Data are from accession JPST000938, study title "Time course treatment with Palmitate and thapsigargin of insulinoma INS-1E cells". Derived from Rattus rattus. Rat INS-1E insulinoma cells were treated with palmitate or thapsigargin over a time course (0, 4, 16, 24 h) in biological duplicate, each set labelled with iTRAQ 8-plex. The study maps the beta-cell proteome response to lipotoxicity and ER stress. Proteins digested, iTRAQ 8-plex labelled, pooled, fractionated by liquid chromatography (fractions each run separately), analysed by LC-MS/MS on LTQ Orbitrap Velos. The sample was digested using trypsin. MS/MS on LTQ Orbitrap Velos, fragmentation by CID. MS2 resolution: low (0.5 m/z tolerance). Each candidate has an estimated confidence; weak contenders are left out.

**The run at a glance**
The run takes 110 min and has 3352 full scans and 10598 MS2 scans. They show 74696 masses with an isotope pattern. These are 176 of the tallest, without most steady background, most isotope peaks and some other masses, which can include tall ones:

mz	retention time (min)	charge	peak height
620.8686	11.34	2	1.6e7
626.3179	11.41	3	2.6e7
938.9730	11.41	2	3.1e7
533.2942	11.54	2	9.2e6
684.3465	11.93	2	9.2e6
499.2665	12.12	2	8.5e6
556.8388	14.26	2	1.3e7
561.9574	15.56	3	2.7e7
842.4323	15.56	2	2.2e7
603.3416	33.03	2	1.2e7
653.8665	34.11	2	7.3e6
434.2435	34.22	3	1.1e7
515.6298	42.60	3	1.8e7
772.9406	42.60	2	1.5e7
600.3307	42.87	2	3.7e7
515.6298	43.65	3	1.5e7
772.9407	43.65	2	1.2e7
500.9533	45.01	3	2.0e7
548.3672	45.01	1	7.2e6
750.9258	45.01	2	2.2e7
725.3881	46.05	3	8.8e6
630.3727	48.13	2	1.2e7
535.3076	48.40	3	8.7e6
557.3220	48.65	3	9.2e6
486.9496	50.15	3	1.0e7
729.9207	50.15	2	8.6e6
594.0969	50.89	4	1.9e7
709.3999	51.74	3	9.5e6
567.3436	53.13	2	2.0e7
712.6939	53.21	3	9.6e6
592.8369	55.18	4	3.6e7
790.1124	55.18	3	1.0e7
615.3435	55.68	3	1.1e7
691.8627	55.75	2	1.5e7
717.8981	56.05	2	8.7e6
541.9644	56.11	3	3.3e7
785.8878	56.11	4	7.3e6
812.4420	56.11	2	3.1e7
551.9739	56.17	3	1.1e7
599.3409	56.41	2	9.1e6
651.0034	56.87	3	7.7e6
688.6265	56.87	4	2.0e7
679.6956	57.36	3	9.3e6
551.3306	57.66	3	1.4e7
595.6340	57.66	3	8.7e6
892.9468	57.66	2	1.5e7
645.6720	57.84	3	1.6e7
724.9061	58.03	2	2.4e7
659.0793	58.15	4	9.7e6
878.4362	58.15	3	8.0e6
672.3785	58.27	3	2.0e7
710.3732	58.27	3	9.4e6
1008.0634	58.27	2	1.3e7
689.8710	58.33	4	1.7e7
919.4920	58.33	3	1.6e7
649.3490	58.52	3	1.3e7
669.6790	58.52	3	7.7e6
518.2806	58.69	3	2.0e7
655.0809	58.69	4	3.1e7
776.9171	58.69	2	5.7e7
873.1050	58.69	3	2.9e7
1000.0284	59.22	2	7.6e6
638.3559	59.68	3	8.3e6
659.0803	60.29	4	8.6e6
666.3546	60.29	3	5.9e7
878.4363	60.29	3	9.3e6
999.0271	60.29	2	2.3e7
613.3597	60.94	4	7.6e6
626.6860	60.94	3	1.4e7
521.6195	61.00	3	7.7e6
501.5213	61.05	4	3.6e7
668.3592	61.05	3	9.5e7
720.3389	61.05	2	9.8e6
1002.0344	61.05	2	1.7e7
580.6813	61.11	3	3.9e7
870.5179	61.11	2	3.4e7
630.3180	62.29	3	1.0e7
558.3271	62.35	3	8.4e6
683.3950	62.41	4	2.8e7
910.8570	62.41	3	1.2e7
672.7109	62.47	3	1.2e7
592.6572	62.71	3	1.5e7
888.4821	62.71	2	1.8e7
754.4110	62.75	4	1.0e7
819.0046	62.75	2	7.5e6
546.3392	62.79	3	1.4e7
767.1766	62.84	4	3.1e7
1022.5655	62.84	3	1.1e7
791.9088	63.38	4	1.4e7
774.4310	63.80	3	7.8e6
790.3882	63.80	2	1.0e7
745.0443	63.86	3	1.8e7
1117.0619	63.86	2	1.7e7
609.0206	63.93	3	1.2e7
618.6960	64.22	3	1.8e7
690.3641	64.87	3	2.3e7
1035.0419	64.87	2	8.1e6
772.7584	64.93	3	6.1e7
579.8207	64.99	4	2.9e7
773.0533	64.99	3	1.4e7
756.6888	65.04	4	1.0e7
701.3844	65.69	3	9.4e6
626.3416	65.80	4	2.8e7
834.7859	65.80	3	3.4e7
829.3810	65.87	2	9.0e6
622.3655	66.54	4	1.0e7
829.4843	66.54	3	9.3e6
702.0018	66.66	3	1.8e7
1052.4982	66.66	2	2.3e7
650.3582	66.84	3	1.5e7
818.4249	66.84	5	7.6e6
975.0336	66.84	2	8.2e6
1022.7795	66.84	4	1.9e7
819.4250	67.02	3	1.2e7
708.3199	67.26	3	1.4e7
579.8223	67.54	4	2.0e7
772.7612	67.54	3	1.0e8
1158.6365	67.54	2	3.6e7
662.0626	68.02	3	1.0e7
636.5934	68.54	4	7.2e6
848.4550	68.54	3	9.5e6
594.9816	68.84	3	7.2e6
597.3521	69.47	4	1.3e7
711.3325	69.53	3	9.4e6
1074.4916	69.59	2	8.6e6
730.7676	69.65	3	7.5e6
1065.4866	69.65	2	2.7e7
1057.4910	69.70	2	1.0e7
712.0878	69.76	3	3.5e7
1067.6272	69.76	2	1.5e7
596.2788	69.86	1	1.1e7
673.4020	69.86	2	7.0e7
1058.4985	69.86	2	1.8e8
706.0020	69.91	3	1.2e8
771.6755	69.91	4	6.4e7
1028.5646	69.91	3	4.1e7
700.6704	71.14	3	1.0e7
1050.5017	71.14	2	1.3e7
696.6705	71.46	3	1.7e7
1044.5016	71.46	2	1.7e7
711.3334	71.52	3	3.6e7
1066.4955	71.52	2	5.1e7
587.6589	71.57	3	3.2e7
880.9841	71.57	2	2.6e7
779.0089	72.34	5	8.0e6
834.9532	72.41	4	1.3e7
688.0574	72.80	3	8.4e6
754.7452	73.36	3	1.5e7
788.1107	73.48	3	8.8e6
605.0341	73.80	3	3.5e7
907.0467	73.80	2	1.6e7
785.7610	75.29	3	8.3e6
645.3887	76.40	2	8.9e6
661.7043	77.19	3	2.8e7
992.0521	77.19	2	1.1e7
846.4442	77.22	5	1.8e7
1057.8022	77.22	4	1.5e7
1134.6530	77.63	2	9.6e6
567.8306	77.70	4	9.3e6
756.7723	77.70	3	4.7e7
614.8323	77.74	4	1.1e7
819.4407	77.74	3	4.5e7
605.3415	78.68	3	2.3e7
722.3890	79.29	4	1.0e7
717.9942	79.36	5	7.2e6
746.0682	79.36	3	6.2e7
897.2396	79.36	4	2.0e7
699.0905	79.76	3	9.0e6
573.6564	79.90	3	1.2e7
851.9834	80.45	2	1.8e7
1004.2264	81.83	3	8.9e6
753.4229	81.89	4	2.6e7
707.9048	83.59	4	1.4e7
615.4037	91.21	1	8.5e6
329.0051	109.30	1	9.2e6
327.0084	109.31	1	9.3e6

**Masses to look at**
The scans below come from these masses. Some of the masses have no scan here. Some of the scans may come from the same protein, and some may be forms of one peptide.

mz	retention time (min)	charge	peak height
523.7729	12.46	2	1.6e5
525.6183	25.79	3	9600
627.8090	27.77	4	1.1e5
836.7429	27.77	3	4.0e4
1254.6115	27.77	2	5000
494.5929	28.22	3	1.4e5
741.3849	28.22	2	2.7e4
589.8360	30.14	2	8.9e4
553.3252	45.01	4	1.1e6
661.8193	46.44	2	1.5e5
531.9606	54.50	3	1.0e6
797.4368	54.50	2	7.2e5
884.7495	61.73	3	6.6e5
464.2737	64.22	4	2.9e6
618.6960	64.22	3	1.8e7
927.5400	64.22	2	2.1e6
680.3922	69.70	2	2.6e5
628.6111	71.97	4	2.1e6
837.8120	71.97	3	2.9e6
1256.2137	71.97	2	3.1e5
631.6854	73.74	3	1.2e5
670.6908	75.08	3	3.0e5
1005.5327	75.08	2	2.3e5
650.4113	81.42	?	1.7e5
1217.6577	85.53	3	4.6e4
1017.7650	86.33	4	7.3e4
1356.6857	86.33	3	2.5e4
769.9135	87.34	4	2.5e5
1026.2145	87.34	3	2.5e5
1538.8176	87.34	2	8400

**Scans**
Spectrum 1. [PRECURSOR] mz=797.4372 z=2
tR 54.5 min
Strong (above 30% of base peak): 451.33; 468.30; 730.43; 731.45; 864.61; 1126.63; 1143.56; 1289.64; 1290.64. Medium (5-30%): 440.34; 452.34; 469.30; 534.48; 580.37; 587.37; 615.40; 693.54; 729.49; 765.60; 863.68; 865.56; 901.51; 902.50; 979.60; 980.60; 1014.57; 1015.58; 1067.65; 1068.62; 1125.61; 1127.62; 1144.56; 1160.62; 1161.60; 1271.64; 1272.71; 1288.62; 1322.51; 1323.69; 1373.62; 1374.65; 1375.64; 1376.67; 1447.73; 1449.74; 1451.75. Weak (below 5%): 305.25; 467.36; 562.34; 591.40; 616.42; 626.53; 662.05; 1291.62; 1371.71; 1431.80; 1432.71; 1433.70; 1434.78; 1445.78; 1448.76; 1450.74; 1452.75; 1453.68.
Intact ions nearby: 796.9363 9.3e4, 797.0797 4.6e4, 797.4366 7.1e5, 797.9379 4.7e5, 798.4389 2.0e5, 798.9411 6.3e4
Ranking:
#1 [+304.2054]-YFDGNLEK[+304.2054]	high, 99%
Source protein: RBR-type E3 ubiquitin transferase (Arih1, A0A8I5ZSJ6, Rattus norvegicus)
Ions assigned: 440.34 a1, 451.33 y1, 452.34 y1 iso1, 468.30 b1, 469.30 b1 iso1, 562.34 y2-18, 580.37 y2, 587.37 a2, 615.40 b2, 616.42 b2 iso1, 693.54 y3, 730.43 b3, 731.45 b3 iso1, 864.61 y5, 865.56 y5 iso1, 901.51 b5, 902.50 b5 iso1, 979.60 y6, 980.60 y6 iso1, 1014.57 b6, 1015.58 b6 iso1, 1125.61 b7-18, 1126.63 y7, 1127.62 y7 iso1, 1143.56 b7, 1144.56 b7 iso1

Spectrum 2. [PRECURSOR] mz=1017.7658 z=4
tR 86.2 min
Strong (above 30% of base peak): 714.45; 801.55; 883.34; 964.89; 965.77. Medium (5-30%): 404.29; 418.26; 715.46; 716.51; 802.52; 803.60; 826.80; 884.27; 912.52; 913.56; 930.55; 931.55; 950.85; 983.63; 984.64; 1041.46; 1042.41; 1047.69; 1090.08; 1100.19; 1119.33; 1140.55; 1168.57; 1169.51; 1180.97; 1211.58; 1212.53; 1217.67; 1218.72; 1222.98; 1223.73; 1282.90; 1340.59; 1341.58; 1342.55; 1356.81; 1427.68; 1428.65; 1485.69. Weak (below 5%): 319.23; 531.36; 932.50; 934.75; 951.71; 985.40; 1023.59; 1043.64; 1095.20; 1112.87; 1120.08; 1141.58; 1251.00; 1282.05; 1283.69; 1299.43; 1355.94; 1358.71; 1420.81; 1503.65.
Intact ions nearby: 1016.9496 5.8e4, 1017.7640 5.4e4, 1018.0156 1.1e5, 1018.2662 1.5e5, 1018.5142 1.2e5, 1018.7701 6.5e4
Ranking:
#1 [+304.2054]-LLPGQVLHM[+15.9949]VNELYPYM[+15.9949]VEFEEVAESPNVTQR	fairly high, 90%
Source protein: Aprataxin (Aptx, Q8K4H4, Rattus norvegicus)
Ions assigned: 404.29 y3, 418.26 b1, 531.36 b2, 714.45 y6, 715.46 y6 iso1, 801.55 y7, 802.52 y7 iso1, 883.34 b13(2+), 912.52 y8-18 or b6, 930.55 y8, 931.55 y8 iso1, 964.89 b14(2+), 983.63 y9-18, 984.64 y9-18 iso1, 1168.57 b17(2+), 1217.67 b18(2+) or y31(3+), 1355.94 b20(2+), 1358.71 y12

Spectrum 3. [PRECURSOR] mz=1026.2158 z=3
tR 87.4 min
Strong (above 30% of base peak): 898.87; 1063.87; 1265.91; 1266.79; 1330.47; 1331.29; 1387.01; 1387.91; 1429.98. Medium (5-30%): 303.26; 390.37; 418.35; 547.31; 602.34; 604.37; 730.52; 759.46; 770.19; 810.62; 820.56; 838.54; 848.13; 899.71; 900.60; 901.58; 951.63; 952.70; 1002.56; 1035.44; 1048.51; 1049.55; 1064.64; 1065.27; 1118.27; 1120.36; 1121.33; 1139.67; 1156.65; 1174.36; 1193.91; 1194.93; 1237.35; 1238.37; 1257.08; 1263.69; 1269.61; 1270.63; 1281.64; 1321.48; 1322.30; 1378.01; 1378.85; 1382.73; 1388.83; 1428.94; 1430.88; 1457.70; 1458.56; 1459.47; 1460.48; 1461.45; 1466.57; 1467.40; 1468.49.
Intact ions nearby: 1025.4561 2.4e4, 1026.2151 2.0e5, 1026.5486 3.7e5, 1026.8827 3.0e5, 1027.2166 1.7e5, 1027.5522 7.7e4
Ranking:
#1 [+304.2054]-LEGSFLGGSEAGERLLQQGLAQVEAGR	high, 99%
Source protein: Neurosecretory protein VGF (Vgf, P20156, Rattus norvegicus)
Ions assigned: 303.26 y3, 390.37 a1, 418.35 b1, 547.31 b2, 604.37 b3, 730.52 y7, 770.19 y14(2+) or b13(2+), 820.56 b5-18, 838.54 b5, 848.13 b14(2+), 898.87 y17(2+), 900.60 y9, 901.58 y9 iso1, 951.63 b6, 952.70 b6 iso1, 1035.44 y20(2+), 1063.87 y21(2+), 1120.36 y22(2+), 1139.67 y11-17, 1156.65 y11, 1174.36 b20(2+), 1193.91 y23(2+), 1237.35 y24(2+), 1263.69 b10-18, 1265.91 y25(2+), 1269.61 y12, 1270.63 y12 iso1, 1281.64 b10, 1330.47 y26(2+), 1382.73 y13

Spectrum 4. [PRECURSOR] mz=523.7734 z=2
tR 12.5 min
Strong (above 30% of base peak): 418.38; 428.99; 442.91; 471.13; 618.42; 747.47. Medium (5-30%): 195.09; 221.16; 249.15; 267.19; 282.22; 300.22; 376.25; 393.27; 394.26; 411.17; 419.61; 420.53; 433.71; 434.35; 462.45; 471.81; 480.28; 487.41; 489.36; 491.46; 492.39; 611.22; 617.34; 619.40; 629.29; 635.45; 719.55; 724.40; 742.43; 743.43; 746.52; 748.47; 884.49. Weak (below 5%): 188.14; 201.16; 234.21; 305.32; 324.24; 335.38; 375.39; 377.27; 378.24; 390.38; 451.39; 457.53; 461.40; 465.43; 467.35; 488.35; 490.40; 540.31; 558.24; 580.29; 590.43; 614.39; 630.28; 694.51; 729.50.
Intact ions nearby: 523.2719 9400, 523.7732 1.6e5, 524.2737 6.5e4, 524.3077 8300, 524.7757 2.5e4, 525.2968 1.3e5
Ranking:
#1 [+304.2054]-LAEEHGS	high, 99%
Source protein: ATP synthase F(1) complex catalytic subunit beta, mitochondrial (Atp5f1b, P10719, Rattus norvegicus)
Ions assigned: 282.22 y3-18, 300.22 y3, 390.38 a1, 411.17 y4-18, 418.38 b1, 442.91 b5(2+), 461.40 a2, 489.36 b2, 490.40 b2 iso1, 540.31 y5-18, 558.24 y5, 590.43 a3, 611.22 y6-18, 618.42 b3, 619.40 b3 iso1, 629.29 y6, 630.28 y6 iso1, 729.50 b4-18, 747.47 b4, 748.47 b4 iso1, 884.49 b5

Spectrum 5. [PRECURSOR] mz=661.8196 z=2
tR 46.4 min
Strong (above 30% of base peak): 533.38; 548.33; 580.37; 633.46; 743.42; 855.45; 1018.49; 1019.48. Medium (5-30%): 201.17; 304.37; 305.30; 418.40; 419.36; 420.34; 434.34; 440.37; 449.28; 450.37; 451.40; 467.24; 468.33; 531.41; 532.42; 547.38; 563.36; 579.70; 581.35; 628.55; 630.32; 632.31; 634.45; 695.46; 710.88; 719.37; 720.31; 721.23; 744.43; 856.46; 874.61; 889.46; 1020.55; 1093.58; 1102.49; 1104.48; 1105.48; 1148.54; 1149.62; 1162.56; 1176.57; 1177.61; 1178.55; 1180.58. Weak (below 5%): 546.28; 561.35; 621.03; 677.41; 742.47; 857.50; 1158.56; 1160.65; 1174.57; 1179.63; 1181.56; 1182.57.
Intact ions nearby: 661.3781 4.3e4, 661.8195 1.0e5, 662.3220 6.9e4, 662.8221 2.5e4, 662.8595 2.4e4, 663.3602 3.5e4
Ranking:
#1 [+304.2054]-YC[+57.0215]DLYER	high, 98%
Source protein: Cullin-9 (Cul9, A0A0G2K652, Rattus norvegicus)
Ions assigned: 440.37 a1, 449.28 y3-18, 467.24 y3, 468.33 b1, 563.36 y4-17, 580.37 y4, 581.35 y4 iso1, 677.41 y5-18, 695.46 y5, 743.42 b3, 744.43 b3 iso1, 855.45 y6, 1148.54 b6, 1149.62 b6 iso1

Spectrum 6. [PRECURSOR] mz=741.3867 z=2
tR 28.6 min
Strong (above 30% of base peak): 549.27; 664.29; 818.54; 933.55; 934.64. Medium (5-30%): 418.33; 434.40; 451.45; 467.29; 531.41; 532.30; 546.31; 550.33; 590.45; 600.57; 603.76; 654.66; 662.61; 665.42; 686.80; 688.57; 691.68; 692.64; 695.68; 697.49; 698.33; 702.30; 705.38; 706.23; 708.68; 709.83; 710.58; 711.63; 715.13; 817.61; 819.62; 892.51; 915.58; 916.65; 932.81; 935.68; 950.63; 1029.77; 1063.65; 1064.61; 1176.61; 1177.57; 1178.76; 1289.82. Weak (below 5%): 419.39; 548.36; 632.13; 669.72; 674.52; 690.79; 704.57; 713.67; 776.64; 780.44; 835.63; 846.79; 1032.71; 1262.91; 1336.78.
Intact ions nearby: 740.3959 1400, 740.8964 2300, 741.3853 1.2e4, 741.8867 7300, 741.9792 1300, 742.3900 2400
Ranking:
#1 [+304.2054]-ERLDDLC[+57.0215]TR	high, 98%
Source protein: Ankyrin repeat domain-containing protein 54 (Ankrd54, Q566C8, Rattus norvegicus)
Ions assigned: 418.33 y3-18, 434.40 b1, 531.41 y4-18, 549.27 y4, 550.33 y4 iso1, 590.45 b2, 664.29 y5, 665.42 y5 iso1, 818.54 b4, 819.62 b4 iso1, 892.51 y7, 915.58 b5-18, 933.55 b5, 934.64 b5 iso1, 1289.82 b8-18

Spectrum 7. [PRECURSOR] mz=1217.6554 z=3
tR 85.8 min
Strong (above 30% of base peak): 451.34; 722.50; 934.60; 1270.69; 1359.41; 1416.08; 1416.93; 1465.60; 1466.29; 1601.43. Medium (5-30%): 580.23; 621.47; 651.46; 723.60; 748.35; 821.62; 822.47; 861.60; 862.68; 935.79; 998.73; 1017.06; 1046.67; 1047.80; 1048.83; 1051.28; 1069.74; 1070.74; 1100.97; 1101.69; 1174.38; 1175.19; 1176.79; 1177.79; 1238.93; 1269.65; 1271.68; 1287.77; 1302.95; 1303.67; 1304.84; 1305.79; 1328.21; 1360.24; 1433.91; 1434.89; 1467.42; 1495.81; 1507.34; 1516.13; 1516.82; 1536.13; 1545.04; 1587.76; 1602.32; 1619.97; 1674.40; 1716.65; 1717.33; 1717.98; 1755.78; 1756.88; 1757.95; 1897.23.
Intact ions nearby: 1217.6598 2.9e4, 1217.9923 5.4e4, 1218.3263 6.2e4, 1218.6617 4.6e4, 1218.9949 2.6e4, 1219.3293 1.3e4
Ranking:
#1 [+304.2054]-QFAPIHAEAPEFIEM[+15.9949]SVEQEILVTGIK[+304.2054]	high, 99%
Source protein: ATP synthase F(1) complex catalytic subunit beta, mitochondrial (Atp5f1b, P10719, Rattus norvegicus)
Ions assigned: 451.34 y1, 580.23 b2, 621.47 y3, 651.46 b3, 722.50 y4, 723.60 y4 iso1, 748.35 b4 or b11(2+), 821.62 y5, 861.60 b5, 862.68 b5 iso1, 934.60 y6, 935.79 y6 iso1, 998.73 b6, 1047.80 y7, 1048.83 y7 iso1, 1051.28 b16-18(2+), 1069.74 b7, 1070.74 b7 iso1, 1100.97 b17-18(2+) or b17-17(2+), 1174.38 b18(2+), 1176.79 y8, 1269.65 b9, 1287.77 y9-17, 1302.95 b20(2+), 1359.41 b21(2+), 1416.08 b22(2+), 1433.91 y10, 1434.89 y10 iso1, 1465.60 b23(2+), 1495.81 b11, 1516.13 b24(2+), 1619.97 y12, 1755.78 b13, 1756.88 b13 iso1

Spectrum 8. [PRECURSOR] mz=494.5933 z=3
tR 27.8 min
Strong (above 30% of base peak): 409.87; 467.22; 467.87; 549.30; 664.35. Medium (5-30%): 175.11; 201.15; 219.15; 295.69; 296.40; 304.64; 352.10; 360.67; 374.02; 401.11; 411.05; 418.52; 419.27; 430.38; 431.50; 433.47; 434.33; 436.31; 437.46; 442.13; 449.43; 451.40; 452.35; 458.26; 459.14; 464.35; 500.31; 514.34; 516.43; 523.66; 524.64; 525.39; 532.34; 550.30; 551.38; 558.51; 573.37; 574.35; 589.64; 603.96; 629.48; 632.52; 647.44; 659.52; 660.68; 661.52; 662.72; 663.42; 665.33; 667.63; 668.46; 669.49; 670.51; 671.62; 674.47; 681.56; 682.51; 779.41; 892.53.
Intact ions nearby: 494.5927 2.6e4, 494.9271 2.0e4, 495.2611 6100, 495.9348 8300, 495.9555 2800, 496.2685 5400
The same neutral mass as scan 6, at another charge. The peaks in common include scan 6's b1, y4, y5 and y7.
Ranking:
#1 [+304.2054]-ERLDDLC[+57.0215]TR	high, 99%
Source protein: Ankyrin repeat domain-containing protein 54 (Ankrd54, Q566C8, Rattus norvegicus)
Ions assigned: 175.11 y1, 295.69 b2(2+), 409.87 b4(2+), 434.33 b1, 436.31 y3, 458.26 b5-18(2+), 467.22 b5(2+), 532.34 y4-17, 549.30 y4, 550.30 y4 iso1, 573.37 b2-17, 574.35 b2-17 iso1, 603.96 b7(2+), 664.35 y5, 665.33 y5 iso1, 779.41 y6, 892.53 y7

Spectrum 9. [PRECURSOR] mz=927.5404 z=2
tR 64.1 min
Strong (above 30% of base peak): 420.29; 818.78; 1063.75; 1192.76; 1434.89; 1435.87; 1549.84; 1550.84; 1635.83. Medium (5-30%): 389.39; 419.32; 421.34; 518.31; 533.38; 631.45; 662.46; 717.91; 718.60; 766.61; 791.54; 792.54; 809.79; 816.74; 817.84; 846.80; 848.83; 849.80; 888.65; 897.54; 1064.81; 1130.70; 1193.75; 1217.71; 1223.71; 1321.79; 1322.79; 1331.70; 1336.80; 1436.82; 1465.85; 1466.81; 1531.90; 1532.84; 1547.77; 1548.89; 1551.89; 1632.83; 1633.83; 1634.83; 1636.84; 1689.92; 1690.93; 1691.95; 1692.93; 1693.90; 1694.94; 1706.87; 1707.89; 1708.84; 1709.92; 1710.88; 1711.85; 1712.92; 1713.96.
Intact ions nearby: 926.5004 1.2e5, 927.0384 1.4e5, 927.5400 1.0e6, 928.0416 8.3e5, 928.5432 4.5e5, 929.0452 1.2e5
Ranking:
#1 [+304.2054]-DLEEK[+304.2054]LETLR	high, 99%
Source protein: Dynactin subunit 1 (Dctn1, P28023, Rattus norvegicus)
Ions assigned: 389.39 y3, 420.29 b1, 421.34 b1 iso1, 518.31 y4, 533.38 b2, 631.45 y5, 662.46 b3, 717.91 y9(2+), 791.54 b4, 792.54 b4 iso1, 1063.75 y6, 1064.81 y6 iso1, 1192.76 y7, 1193.75 y7 iso1, 1223.71 b5, 1321.79 y8, 1322.79 y8 iso1, 1336.80 b6, 1434.89 y9, 1435.87 y9 iso1, 1465.85 b7, 1466.81 b7 iso1, 1548.89 b8-18, 1549.84 b8-17, 1550.84 b8-17 iso1

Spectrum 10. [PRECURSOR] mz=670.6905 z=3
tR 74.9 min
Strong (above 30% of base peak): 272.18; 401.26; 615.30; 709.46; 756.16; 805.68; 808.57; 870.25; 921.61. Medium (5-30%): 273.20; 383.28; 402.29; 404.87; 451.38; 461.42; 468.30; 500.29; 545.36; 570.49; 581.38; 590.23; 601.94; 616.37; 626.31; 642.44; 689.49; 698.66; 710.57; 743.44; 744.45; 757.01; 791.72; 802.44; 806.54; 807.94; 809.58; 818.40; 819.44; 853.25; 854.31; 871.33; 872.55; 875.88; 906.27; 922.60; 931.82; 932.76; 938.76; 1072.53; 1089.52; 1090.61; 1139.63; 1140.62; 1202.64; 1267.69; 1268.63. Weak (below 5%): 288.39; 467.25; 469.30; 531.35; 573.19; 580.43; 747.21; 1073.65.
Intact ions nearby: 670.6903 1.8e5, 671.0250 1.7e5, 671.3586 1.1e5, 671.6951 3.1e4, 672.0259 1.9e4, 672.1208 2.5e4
Ranking:
#1 [+304.2054]-YLQVLW[+31.9898]QQDVEPR	fairly high, 90%
Source protein: Ankyrin repeat domain-containing protein 54 (Ankrd54, Q566C8, Rattus norvegicus)
Ions assigned: 272.18 y2, 383.28 y3-18, 401.26 y3, 402.29 y3 iso1, 404.87 b4(2+), 461.42 b5(2+), 468.30 b1, 469.30 b1 iso1, 500.29 y4, 545.36 y8(2+), 570.49 b6(2+), 581.38 b2, 601.94 y9(2+), 615.30 y5, 616.37 y5 iso1, 642.44 y10-18(2+), 689.49 b8-18(2+), 698.66 b8(2+), 709.46 b3, 710.57 b3 iso1, 743.44 y6, 744.45 y6 iso1, 756.16 b9(2+), 805.68 b10(2+), 808.57 b4, 809.58 b4 iso1, 870.25 b11(2+), 921.61 b5, 922.60 b5 iso1, 1072.53 y8-17, 1073.65 y8-17 iso1, 1089.52 y8, 1090.61 y8 iso1, 1139.63 b6, 1140.62 b6 iso1, 1202.64 y9, 1267.69 b7, 1268.63 b7 iso1

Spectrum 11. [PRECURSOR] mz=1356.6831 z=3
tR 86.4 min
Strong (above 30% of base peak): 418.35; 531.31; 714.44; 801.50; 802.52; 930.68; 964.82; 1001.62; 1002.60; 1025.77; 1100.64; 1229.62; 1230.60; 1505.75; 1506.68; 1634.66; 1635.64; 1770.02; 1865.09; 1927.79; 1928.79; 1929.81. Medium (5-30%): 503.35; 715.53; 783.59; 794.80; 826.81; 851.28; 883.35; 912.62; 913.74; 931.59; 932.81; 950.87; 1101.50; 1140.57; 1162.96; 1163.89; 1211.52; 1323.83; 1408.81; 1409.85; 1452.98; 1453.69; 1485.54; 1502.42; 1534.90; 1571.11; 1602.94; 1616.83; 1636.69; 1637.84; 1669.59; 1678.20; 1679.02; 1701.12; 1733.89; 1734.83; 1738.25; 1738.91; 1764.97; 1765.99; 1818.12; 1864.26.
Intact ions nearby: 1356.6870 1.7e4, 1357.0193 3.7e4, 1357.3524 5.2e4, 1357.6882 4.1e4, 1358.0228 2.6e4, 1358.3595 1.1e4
Same neutral mass as scan 2, in a different charge state and at about the same time. The peaks in common include that scan's b1, b2, b13(2+), b14(2+), y6, y7 and y8.
Ranking:
#1 [+304.2054]-LLPGQVLHM[+15.9949]VNELYPYM[+15.9949]VEFEEVAESPNVTQR	high, 99%
Source protein: Aprataxin (Aptx, Q8K4H4, Rattus norvegicus)
Ions assigned: 418.35 b1, 503.35 y4, 531.31 b2, 714.44 y6, 715.53 y6 iso1, 801.50 y7, 802.52 y7 iso1, 826.81 b12(2+), 883.35 b13(2+), 912.62 b6, 913.74 b6 iso1, 930.68 y8, 931.59 y8 iso1, 964.82 b14(2+), 1001.62 y9, 1002.60 y9 iso1, 1025.77 b7, 1100.64 y10, 1101.50 y10 iso1, 1229.62 y11, 1230.60 y11 iso1, 1408.81 b10, 1409.85 b10 iso1, 1453.69 y24(2+), 1505.75 y13, 1506.68 y13 iso1, 1616.83 y14-18, 1634.66 b25(2+), 1678.20 b26(2+), 1733.89 y15, 1734.83 y15 iso1, 1764.97 b13

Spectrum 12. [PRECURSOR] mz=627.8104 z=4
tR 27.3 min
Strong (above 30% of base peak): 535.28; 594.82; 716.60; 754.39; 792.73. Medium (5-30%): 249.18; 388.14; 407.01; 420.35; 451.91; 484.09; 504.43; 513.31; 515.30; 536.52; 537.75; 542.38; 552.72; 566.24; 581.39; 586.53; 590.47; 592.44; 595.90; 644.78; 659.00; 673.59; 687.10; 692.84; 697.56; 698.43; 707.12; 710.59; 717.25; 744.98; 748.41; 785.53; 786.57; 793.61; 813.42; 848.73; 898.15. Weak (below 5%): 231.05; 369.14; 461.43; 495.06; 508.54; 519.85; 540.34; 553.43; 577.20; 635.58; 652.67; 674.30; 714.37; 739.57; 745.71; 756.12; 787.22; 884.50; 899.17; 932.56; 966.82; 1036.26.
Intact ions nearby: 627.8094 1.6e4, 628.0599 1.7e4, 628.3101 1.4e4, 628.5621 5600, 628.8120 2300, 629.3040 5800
Ranking:
#1 [+304.2054]-DDK[+304.2054]HGGYENAVHSGALDD	high, 99%
Source protein: T-complex protein 1 subunit alpha (Tcp1, P28480, Rattus norvegicus)
Ions assigned: 231.05 y2-18, 249.18 y2, 420.35 b1, 535.28 b2, 566.24 b10(3+), 577.20 y6, 644.78 b12(3+), 659.00 y16(3+), 692.84 b14(3+), 714.37 y7, 716.60 b15(3+), 754.39 b16(3+), 792.73 b17(3+), 813.42 y8, 848.73 b10(2+), 884.50 y9, 898.15 b11(2+), 966.82 b12(2+)

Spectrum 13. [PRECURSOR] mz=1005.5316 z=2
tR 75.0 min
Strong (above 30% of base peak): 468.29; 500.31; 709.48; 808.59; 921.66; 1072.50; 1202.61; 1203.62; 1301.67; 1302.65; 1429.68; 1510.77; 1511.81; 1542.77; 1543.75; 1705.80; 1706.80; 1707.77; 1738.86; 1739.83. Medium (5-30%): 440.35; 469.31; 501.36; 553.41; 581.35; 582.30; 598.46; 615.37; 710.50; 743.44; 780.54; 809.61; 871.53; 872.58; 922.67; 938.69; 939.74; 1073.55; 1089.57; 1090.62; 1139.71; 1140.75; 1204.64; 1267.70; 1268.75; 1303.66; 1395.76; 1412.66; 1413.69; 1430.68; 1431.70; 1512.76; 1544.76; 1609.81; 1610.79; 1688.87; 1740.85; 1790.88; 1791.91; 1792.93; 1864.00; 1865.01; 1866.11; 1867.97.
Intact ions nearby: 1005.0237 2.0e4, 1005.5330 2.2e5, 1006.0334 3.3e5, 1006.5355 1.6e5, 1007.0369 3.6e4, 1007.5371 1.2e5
The same neutral mass as scan 10, at another charge and at about the same time. Recurring here: scan 10's b5, b6, b7, y4, y5, y6, y8 and y9.
Ranking:
#1 [+304.2054]-YLQVLW[+31.9898]QQDVEPR	fairly high, 90%
Source protein: Ankyrin repeat domain-containing protein 54 (Ankrd54, Q566C8, Rattus norvegicus)
Ions assigned: 440.35 a1, 468.29 b1, 469.31 b1 iso1, 500.31 y4, 501.36 y4 iso1, 553.41 a2, 581.35 b2, 582.30 b2 iso1, 598.46 y5-17, 615.37 y5, 709.48 b3, 710.50 b3 iso1, 743.44 y6, 780.54 a4, 808.59 b4, 809.61 b4 iso1, 871.53 y7, 872.58 y7 iso1, 921.66 b5, 922.67 b5 iso1, 1072.50 y8-17, 1073.55 y8-17 iso1, 1089.57 y8, 1090.62 y8 iso1, 1139.71 b6, 1140.75 b6 iso1, 1202.61 y9, 1203.62 y9 iso1, 1267.70 b7, 1268.75 b7 iso1, 1301.67 y10, 1302.65 y10 iso1, 1395.76 b8, 1412.66 y11-17, 1413.69 y11-17 iso1, 1429.68 y11, 1430.68 y11 iso1, 1510.77 b9, 1511.81 b9 iso1, 1542.77 y12, 1543.75 y12 iso1, 1609.81 b10, 1610.79 b10 iso1, 1738.86 b11, 1739.83 b11 iso1

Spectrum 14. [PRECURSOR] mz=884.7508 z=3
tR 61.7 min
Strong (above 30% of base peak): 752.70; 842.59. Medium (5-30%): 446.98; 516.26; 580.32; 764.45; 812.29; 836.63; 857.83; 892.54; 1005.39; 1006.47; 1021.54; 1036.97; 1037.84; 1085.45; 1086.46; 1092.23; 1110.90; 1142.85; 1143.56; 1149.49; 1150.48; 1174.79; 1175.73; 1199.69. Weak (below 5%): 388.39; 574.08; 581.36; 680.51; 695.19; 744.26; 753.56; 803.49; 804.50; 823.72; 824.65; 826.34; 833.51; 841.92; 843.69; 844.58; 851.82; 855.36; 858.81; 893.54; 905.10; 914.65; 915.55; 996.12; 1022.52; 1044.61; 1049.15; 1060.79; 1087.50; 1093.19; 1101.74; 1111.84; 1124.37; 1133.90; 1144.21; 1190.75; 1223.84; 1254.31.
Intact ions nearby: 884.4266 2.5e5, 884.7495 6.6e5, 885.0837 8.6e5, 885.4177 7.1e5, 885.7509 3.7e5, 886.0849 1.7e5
Ranking:
#1 [+304.2054]-TSASIILRGANDFM[+15.9949]C[+57.0215]DEM[+15.9949]ER	high, 99%
Source protein: T-complex protein 1 subunit alpha (Tcp1, P28480, Rattus norvegicus)
Ions assigned: 580.32 y4, 581.36 y4 iso1, 752.70 b12(2+), 764.45 b5, 855.36 y6, 1101.74 b17(2+), 1149.49 y8, 1150.48 y8 iso1

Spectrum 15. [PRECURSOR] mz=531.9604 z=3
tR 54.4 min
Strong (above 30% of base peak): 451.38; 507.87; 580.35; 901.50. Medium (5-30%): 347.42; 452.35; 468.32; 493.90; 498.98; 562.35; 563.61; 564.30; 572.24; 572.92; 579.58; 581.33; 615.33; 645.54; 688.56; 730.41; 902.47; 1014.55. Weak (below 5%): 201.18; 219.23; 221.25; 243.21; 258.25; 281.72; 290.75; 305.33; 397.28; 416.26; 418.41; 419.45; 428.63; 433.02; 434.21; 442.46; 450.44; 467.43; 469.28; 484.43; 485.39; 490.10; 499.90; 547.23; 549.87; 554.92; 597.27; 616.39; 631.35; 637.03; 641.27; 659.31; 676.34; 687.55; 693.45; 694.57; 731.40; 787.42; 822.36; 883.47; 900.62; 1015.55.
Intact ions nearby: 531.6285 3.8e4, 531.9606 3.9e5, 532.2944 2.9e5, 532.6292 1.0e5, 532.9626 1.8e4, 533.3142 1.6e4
The same neutral mass as scan 1, at another charge and at about the same time. Recurring here: that scan's b1, b2, b3, b5, b6, y1, y2 and y3.
Ranking:
#1 [+304.2054]-YFDGNLEK[+304.2054]	high, 99%
Source protein: RBR-type E3 ubiquitin transferase (Arih1, A0A8I5ZSJ6, Rattus norvegicus)
Ions assigned: 290.75 y2(2+), 347.42 y3(2+), 451.38 y1, 452.35 y1 iso1, 468.32 b1, 469.28 b1 iso1, 498.98 b6-18(2+), 507.87 b6(2+), 562.35 y2-18, 563.61 y7(2+) or b7-18(2+), 572.24 b7(2+), 580.35 y2, 581.33 y2 iso1, 615.33 b2, 616.39 b2 iso1, 693.45 y3, 694.57 y3 iso1, 730.41 b3, 731.40 b3 iso1, 787.42 b4, 901.50 b5, 902.47 b5 iso1, 1014.55 b6, 1015.55 b6 iso1

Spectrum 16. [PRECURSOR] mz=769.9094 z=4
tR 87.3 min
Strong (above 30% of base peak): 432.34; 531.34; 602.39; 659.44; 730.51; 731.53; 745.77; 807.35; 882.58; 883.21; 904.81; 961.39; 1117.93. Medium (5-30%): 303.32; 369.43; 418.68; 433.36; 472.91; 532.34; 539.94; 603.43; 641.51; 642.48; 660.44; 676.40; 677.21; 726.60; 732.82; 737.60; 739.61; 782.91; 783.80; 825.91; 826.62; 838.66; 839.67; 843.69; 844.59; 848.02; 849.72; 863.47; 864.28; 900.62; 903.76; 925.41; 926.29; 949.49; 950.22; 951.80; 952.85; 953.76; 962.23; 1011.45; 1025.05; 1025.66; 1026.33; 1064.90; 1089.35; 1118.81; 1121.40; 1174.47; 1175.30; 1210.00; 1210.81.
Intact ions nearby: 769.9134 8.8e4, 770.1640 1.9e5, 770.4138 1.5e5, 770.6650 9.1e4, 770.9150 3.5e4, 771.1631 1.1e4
Same neutral mass as scan 3, at another charge and at about the same time. Shared peaks include that scan's b5, b14(2+), b20(2+), y3, y7 and y9.
Ranking:
#1 [+304.2054]-LEGSFLGGSEAGERLLQQGLAQVEAGR	high, 99%
Source protein: Neurosecretory protein VGF (Vgf, P20156, Rattus norvegicus)
Ions assigned: 303.32 y3, 432.34 y4, 433.36 y4 iso1, 531.34 y5, 532.34 y5 iso1, 641.51 y6-18 or b10(2+), 659.44 y6, 660.44 y6 iso1, 730.51 y7, 731.53 y7 iso1, 838.66 b5, 839.67 b5 iso1, 843.69 y8, 844.59 y8 iso1, 848.02 b14(2+), 863.47 y16(2+), 900.62 y9, 904.81 b15(2+), 961.39 b16(2+), 1011.45 y10-17, 1025.05 b17(2+), 1089.35 b18(2+), 1117.93 b19(2+), 1174.47 b20(2+), 1210.00 b21(2+)

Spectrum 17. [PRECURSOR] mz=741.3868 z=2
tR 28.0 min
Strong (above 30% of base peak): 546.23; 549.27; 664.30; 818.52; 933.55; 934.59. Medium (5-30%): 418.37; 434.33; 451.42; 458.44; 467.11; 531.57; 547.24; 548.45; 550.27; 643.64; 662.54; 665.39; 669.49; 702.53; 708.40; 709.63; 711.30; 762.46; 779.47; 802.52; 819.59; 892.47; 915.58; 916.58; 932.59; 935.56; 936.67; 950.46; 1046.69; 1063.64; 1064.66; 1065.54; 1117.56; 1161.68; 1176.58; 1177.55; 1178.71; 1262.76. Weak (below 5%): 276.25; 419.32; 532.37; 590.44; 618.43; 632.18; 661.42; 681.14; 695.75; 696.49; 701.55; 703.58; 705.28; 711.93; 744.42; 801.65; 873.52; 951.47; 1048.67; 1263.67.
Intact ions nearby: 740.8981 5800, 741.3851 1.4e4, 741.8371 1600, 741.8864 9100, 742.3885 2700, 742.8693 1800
The same precursor as scan 6. Shared peaks include scan 6's b1, b2, b4, b5, y4, y5 and y7.
Ranking:
#1 [+304.2054]-ERLDDLC[+57.0215]TR	high, 99%
Source protein: Ankyrin repeat domain-containing protein 54 (Ankrd54, Q566C8, Rattus norvegicus)
Ions assigned: 276.25 y2, 434.33 b1, 549.27 y4, 550.27 y4 iso1, 590.44 b2, 664.30 y5, 665.39 y5 iso1, 779.47 y6, 818.52 b4, 819.59 b4 iso1, 892.47 y7, 915.58 b5-18, 916.58 b5-17, 933.55 b5, 934.59 b5 iso1, 1046.69 b6, 1048.67 y8

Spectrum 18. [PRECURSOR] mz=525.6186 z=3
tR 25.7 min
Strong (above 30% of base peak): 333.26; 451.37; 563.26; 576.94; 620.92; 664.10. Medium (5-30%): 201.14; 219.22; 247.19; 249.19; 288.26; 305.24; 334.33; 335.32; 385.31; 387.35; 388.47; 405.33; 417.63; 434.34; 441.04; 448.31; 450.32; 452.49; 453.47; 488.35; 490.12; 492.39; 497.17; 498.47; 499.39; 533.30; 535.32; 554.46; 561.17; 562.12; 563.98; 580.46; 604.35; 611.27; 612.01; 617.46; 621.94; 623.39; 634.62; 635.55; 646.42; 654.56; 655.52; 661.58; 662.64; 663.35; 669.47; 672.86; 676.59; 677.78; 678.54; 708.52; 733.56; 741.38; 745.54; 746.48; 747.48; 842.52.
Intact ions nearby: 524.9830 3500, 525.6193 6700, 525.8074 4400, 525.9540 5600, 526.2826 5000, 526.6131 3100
Ranking: no reliable match

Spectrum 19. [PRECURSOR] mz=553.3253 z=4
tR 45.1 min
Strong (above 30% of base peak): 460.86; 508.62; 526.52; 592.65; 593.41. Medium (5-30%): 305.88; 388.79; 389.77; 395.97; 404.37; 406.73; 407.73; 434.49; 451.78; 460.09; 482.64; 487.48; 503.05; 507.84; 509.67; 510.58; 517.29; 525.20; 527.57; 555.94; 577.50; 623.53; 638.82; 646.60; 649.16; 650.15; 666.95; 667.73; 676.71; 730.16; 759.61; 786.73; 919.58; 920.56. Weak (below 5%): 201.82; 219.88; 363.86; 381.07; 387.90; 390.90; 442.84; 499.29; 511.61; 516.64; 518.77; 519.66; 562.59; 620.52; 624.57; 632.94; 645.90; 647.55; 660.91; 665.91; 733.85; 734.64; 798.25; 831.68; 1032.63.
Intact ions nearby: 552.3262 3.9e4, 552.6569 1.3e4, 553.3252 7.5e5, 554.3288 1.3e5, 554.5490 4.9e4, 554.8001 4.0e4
Ranking: unidentified

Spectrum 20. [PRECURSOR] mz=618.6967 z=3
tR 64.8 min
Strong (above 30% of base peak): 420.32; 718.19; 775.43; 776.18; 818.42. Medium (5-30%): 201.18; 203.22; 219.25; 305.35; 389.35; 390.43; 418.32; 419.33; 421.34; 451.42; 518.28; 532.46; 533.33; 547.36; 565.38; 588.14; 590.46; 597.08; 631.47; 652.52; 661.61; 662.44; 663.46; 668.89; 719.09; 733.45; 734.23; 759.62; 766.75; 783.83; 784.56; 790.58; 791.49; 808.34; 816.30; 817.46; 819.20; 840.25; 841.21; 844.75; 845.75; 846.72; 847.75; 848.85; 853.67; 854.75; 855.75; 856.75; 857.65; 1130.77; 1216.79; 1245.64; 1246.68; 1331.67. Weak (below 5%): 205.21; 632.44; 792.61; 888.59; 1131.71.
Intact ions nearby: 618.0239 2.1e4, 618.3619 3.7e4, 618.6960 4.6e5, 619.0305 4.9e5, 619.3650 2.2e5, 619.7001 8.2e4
Same neutral mass as scan 9, at another charge. Recurring here: scan 9's b1, b3, b4, y3, y4, y5 and y9(2+).
Ranking:
#1 [+304.2054]-DLEEK[+304.2054]LETLR	high, 99%
Source protein: Dynactin subunit 1 (Dctn1, P28023, Rattus norvegicus)
Ions assigned: 389.35 y3, 390.43 y3 iso1, 420.32 b1, 421.34 b1 iso1, 518.28 y4, 532.46 y6(2+), 588.14 y7-18(2+), 597.08 y7(2+), 631.47 y5, 632.44 y5 iso1, 652.52 y8-18(2+), 661.61 y8(2+), 662.44 b3, 663.46 b3 iso1, 668.89 b6(2+), 718.19 y9(2+), 733.45 b7(2+), 775.43 b8-18(2+) or b8-17(2+), 783.83 b8(2+), 791.49 b4, 792.61 b4 iso1

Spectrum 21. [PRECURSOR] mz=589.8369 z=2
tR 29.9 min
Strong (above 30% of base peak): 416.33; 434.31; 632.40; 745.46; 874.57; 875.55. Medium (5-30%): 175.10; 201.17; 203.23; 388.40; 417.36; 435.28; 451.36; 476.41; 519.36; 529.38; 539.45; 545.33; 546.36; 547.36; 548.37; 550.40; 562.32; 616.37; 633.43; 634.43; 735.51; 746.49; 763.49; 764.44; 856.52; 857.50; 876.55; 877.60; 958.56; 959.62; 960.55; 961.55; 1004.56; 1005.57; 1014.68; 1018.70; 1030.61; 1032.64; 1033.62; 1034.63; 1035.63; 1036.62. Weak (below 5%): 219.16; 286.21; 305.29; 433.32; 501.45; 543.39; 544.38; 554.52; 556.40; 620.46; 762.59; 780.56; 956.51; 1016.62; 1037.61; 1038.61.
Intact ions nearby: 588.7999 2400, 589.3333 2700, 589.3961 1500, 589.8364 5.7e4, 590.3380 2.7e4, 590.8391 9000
Ranking:
#1 [+304.2054]-EISEIQR	high, 99%
Source protein: Ubiquitin carboxyl-terminal hydrolase (Mindy2, A0ABK0M6W4, Rattus norvegicus)
Ions assigned: 175.10 y1, 286.21 y2-17, 416.33 y3, 417.36 y3 iso1, 434.31 b1, 435.28 b1 iso1, 519.36 a2, 529.38 b2-18, 545.33 y4, 547.36 b2, 548.37 b2 iso1, 616.37 b3-18, 632.40 y5, 633.43 y5 iso1, 634.43 b3, 735.51 a4, 745.46 y6, 746.49 y6 iso1, 763.49 b4, 764.44 b4 iso1, 876.55 b5, 877.60 b5 iso1, 1004.56 b6, 1005.57 b6 iso1

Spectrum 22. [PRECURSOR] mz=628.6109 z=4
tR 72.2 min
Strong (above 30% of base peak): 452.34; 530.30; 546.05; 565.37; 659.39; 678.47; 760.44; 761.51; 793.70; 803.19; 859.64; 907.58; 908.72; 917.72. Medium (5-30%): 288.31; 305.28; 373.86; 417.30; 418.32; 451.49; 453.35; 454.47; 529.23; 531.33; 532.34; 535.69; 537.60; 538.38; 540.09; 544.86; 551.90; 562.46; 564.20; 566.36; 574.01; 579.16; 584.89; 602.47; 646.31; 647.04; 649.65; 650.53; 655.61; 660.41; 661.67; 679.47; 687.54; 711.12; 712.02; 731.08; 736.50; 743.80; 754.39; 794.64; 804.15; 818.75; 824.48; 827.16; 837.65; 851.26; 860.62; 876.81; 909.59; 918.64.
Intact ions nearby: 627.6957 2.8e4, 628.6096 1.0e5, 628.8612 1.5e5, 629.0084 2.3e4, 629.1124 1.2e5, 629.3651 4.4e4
Ranking:
#1 [+304.2054]-FLIDNPSEK[+304.2054]VTEIELR	high, 99%
Source protein: Cleavage and polyadenylation specificity factor subunit 2 (Cpsf2, A0A0G2KA08, Rattus norvegicus)
Ions assigned: 288.31 y2, 417.30 y3, 452.34 b1, 453.35 b1 iso1, 530.30 y4, 531.33 y4 iso1, 565.37 b2, 566.36 b2 iso1, 659.39 y5, 660.41 y5 iso1, 678.47 b3, 679.47 b3 iso1, 711.12 y9(2+), 754.39 y10(2+), 760.44 y6, 761.51 y6 iso1, 803.19 y11(2+), 827.16 b9(2+), 859.64 y7, 860.62 y7 iso1, 876.81 b10(2+), 907.58 b5, 917.72 y13(2+)

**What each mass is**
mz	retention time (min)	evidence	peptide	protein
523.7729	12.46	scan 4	[+304.2054]-LAEEHGS	Atp5f1b
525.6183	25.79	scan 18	not assigned	-
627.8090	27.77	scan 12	[+304.2054]-DDK[+304.2054]HGGYENAVHSGALDD	Tcp1
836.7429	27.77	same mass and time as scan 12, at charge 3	[+304.2054]-DDK[+304.2054]HGGYENAVHSGALDD	Tcp1
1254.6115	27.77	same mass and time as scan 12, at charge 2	[+304.2054]-DDK[+304.2054]HGGYENAVHSGALDD	Tcp1
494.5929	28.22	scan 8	[+304.2054]-ERLDDLC[+57.0215]TR	Ankrd54
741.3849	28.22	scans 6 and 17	[+304.2054]-ERLDDLC[+57.0215]TR	Ankrd54
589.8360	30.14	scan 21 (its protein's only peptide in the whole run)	[+304.2054]-EISEIQR	Mindy2 (rests on one peptide)
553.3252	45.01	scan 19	not assigned	-
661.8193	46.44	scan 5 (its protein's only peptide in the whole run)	[+304.2054]-YC[+57.0215]DLYER	Cul9 (rests on one peptide)
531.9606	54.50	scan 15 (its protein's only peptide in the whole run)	[+304.2054]-YFDGNLEK[+304.2054]	Arih1 (rests on one peptide)
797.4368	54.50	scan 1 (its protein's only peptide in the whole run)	[+304.2054]-YFDGNLEK[+304.2054]	Arih1 (rests on one peptide)
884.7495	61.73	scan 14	[+304.2054]-TSASIILRGANDFM[+15.9949]C[+57.0215]DEM[+15.9949]ER	Tcp1
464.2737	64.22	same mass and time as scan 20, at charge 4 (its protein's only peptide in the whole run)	[+304.2054]-DLEEK[+304.2054]LETLR	Dctn1 (rests on one peptide)
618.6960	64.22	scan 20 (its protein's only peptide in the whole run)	[+304.2054]-DLEEK[+304.2054]LETLR	Dctn1 (rests on one peptide)
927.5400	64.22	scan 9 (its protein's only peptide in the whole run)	[+304.2054]-DLEEK[+304.2054]LETLR	Dctn1 (rests on one peptide)
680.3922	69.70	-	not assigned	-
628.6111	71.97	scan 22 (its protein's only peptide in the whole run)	[+304.2054]-FLIDNPSEK[+304.2054]VTEIELR	Cpsf2 (rests on one peptide)
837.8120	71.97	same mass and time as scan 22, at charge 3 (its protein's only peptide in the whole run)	[+304.2054]-FLIDNPSEK[+304.2054]VTEIELR	Cpsf2 (rests on one peptide)
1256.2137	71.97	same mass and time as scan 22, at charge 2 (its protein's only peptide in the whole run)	[+304.2054]-FLIDNPSEK[+304.2054]VTEIELR	Cpsf2 (rests on one peptide)
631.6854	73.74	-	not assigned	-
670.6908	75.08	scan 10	[+304.2054]-YLQVLW[+31.9898]QQDVEPR	Ankrd54
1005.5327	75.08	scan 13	[+304.2054]-YLQVLW[+31.9898]QQDVEPR	Ankrd54
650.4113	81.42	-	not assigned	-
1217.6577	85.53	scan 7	[+304.2054]-QFAPIHAEAPEFIEM[+15.9949]SVEQEILVTGIK[+304.2054]	Atp5f1b
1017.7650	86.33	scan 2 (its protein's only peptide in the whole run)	[+304.2054]-LLPGQVLHM[+15.9949]VNELYPYM[+15.9949]VEFEEVAESPNVTQR	Aptx (rests on one peptide)
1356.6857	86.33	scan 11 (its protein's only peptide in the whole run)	[+304.2054]-LLPGQVLHM[+15.9949]VNELYPYM[+15.9949]VEFEEVAESPNVTQR	Aptx (rests on one peptide)
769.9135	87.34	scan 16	[+304.2054]-LEGSFLGGSEAGERLLQQGLAQVEAGR	Vgf
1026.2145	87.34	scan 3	[+304.2054]-LEGSFLGGSEAGERLLQQGLAQVEAGR	Vgf
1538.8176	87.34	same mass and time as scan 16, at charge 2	[+304.2054]-LEGSFLGGSEAGERLLQQGLAQVEAGR	Vgf

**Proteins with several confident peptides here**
- Scans 4 and 7: 2 peptides of ATP synthase F(1) complex catalytic subunit beta, mitochondrial (Atp5f1b, P10719, Rattus norvegicus). These scans cover residues 162-188 and 523-529 of its 529 residues.
- Scans 6, 8, 10, 13 and 17: 2 peptides of Ankyrin repeat domain-containing protein 54 (Ankrd54, Q566C8, Rattus norvegicus). These scans cover residues 66-78 and 258-266 of its 299 residues.
- Scans 12 and 14: 2 peptides of T-complex protein 1 subunit alpha (Tcp1, P28480, Rattus norvegicus). These scans cover residues 371-390 and 539-556 of its 556 residues.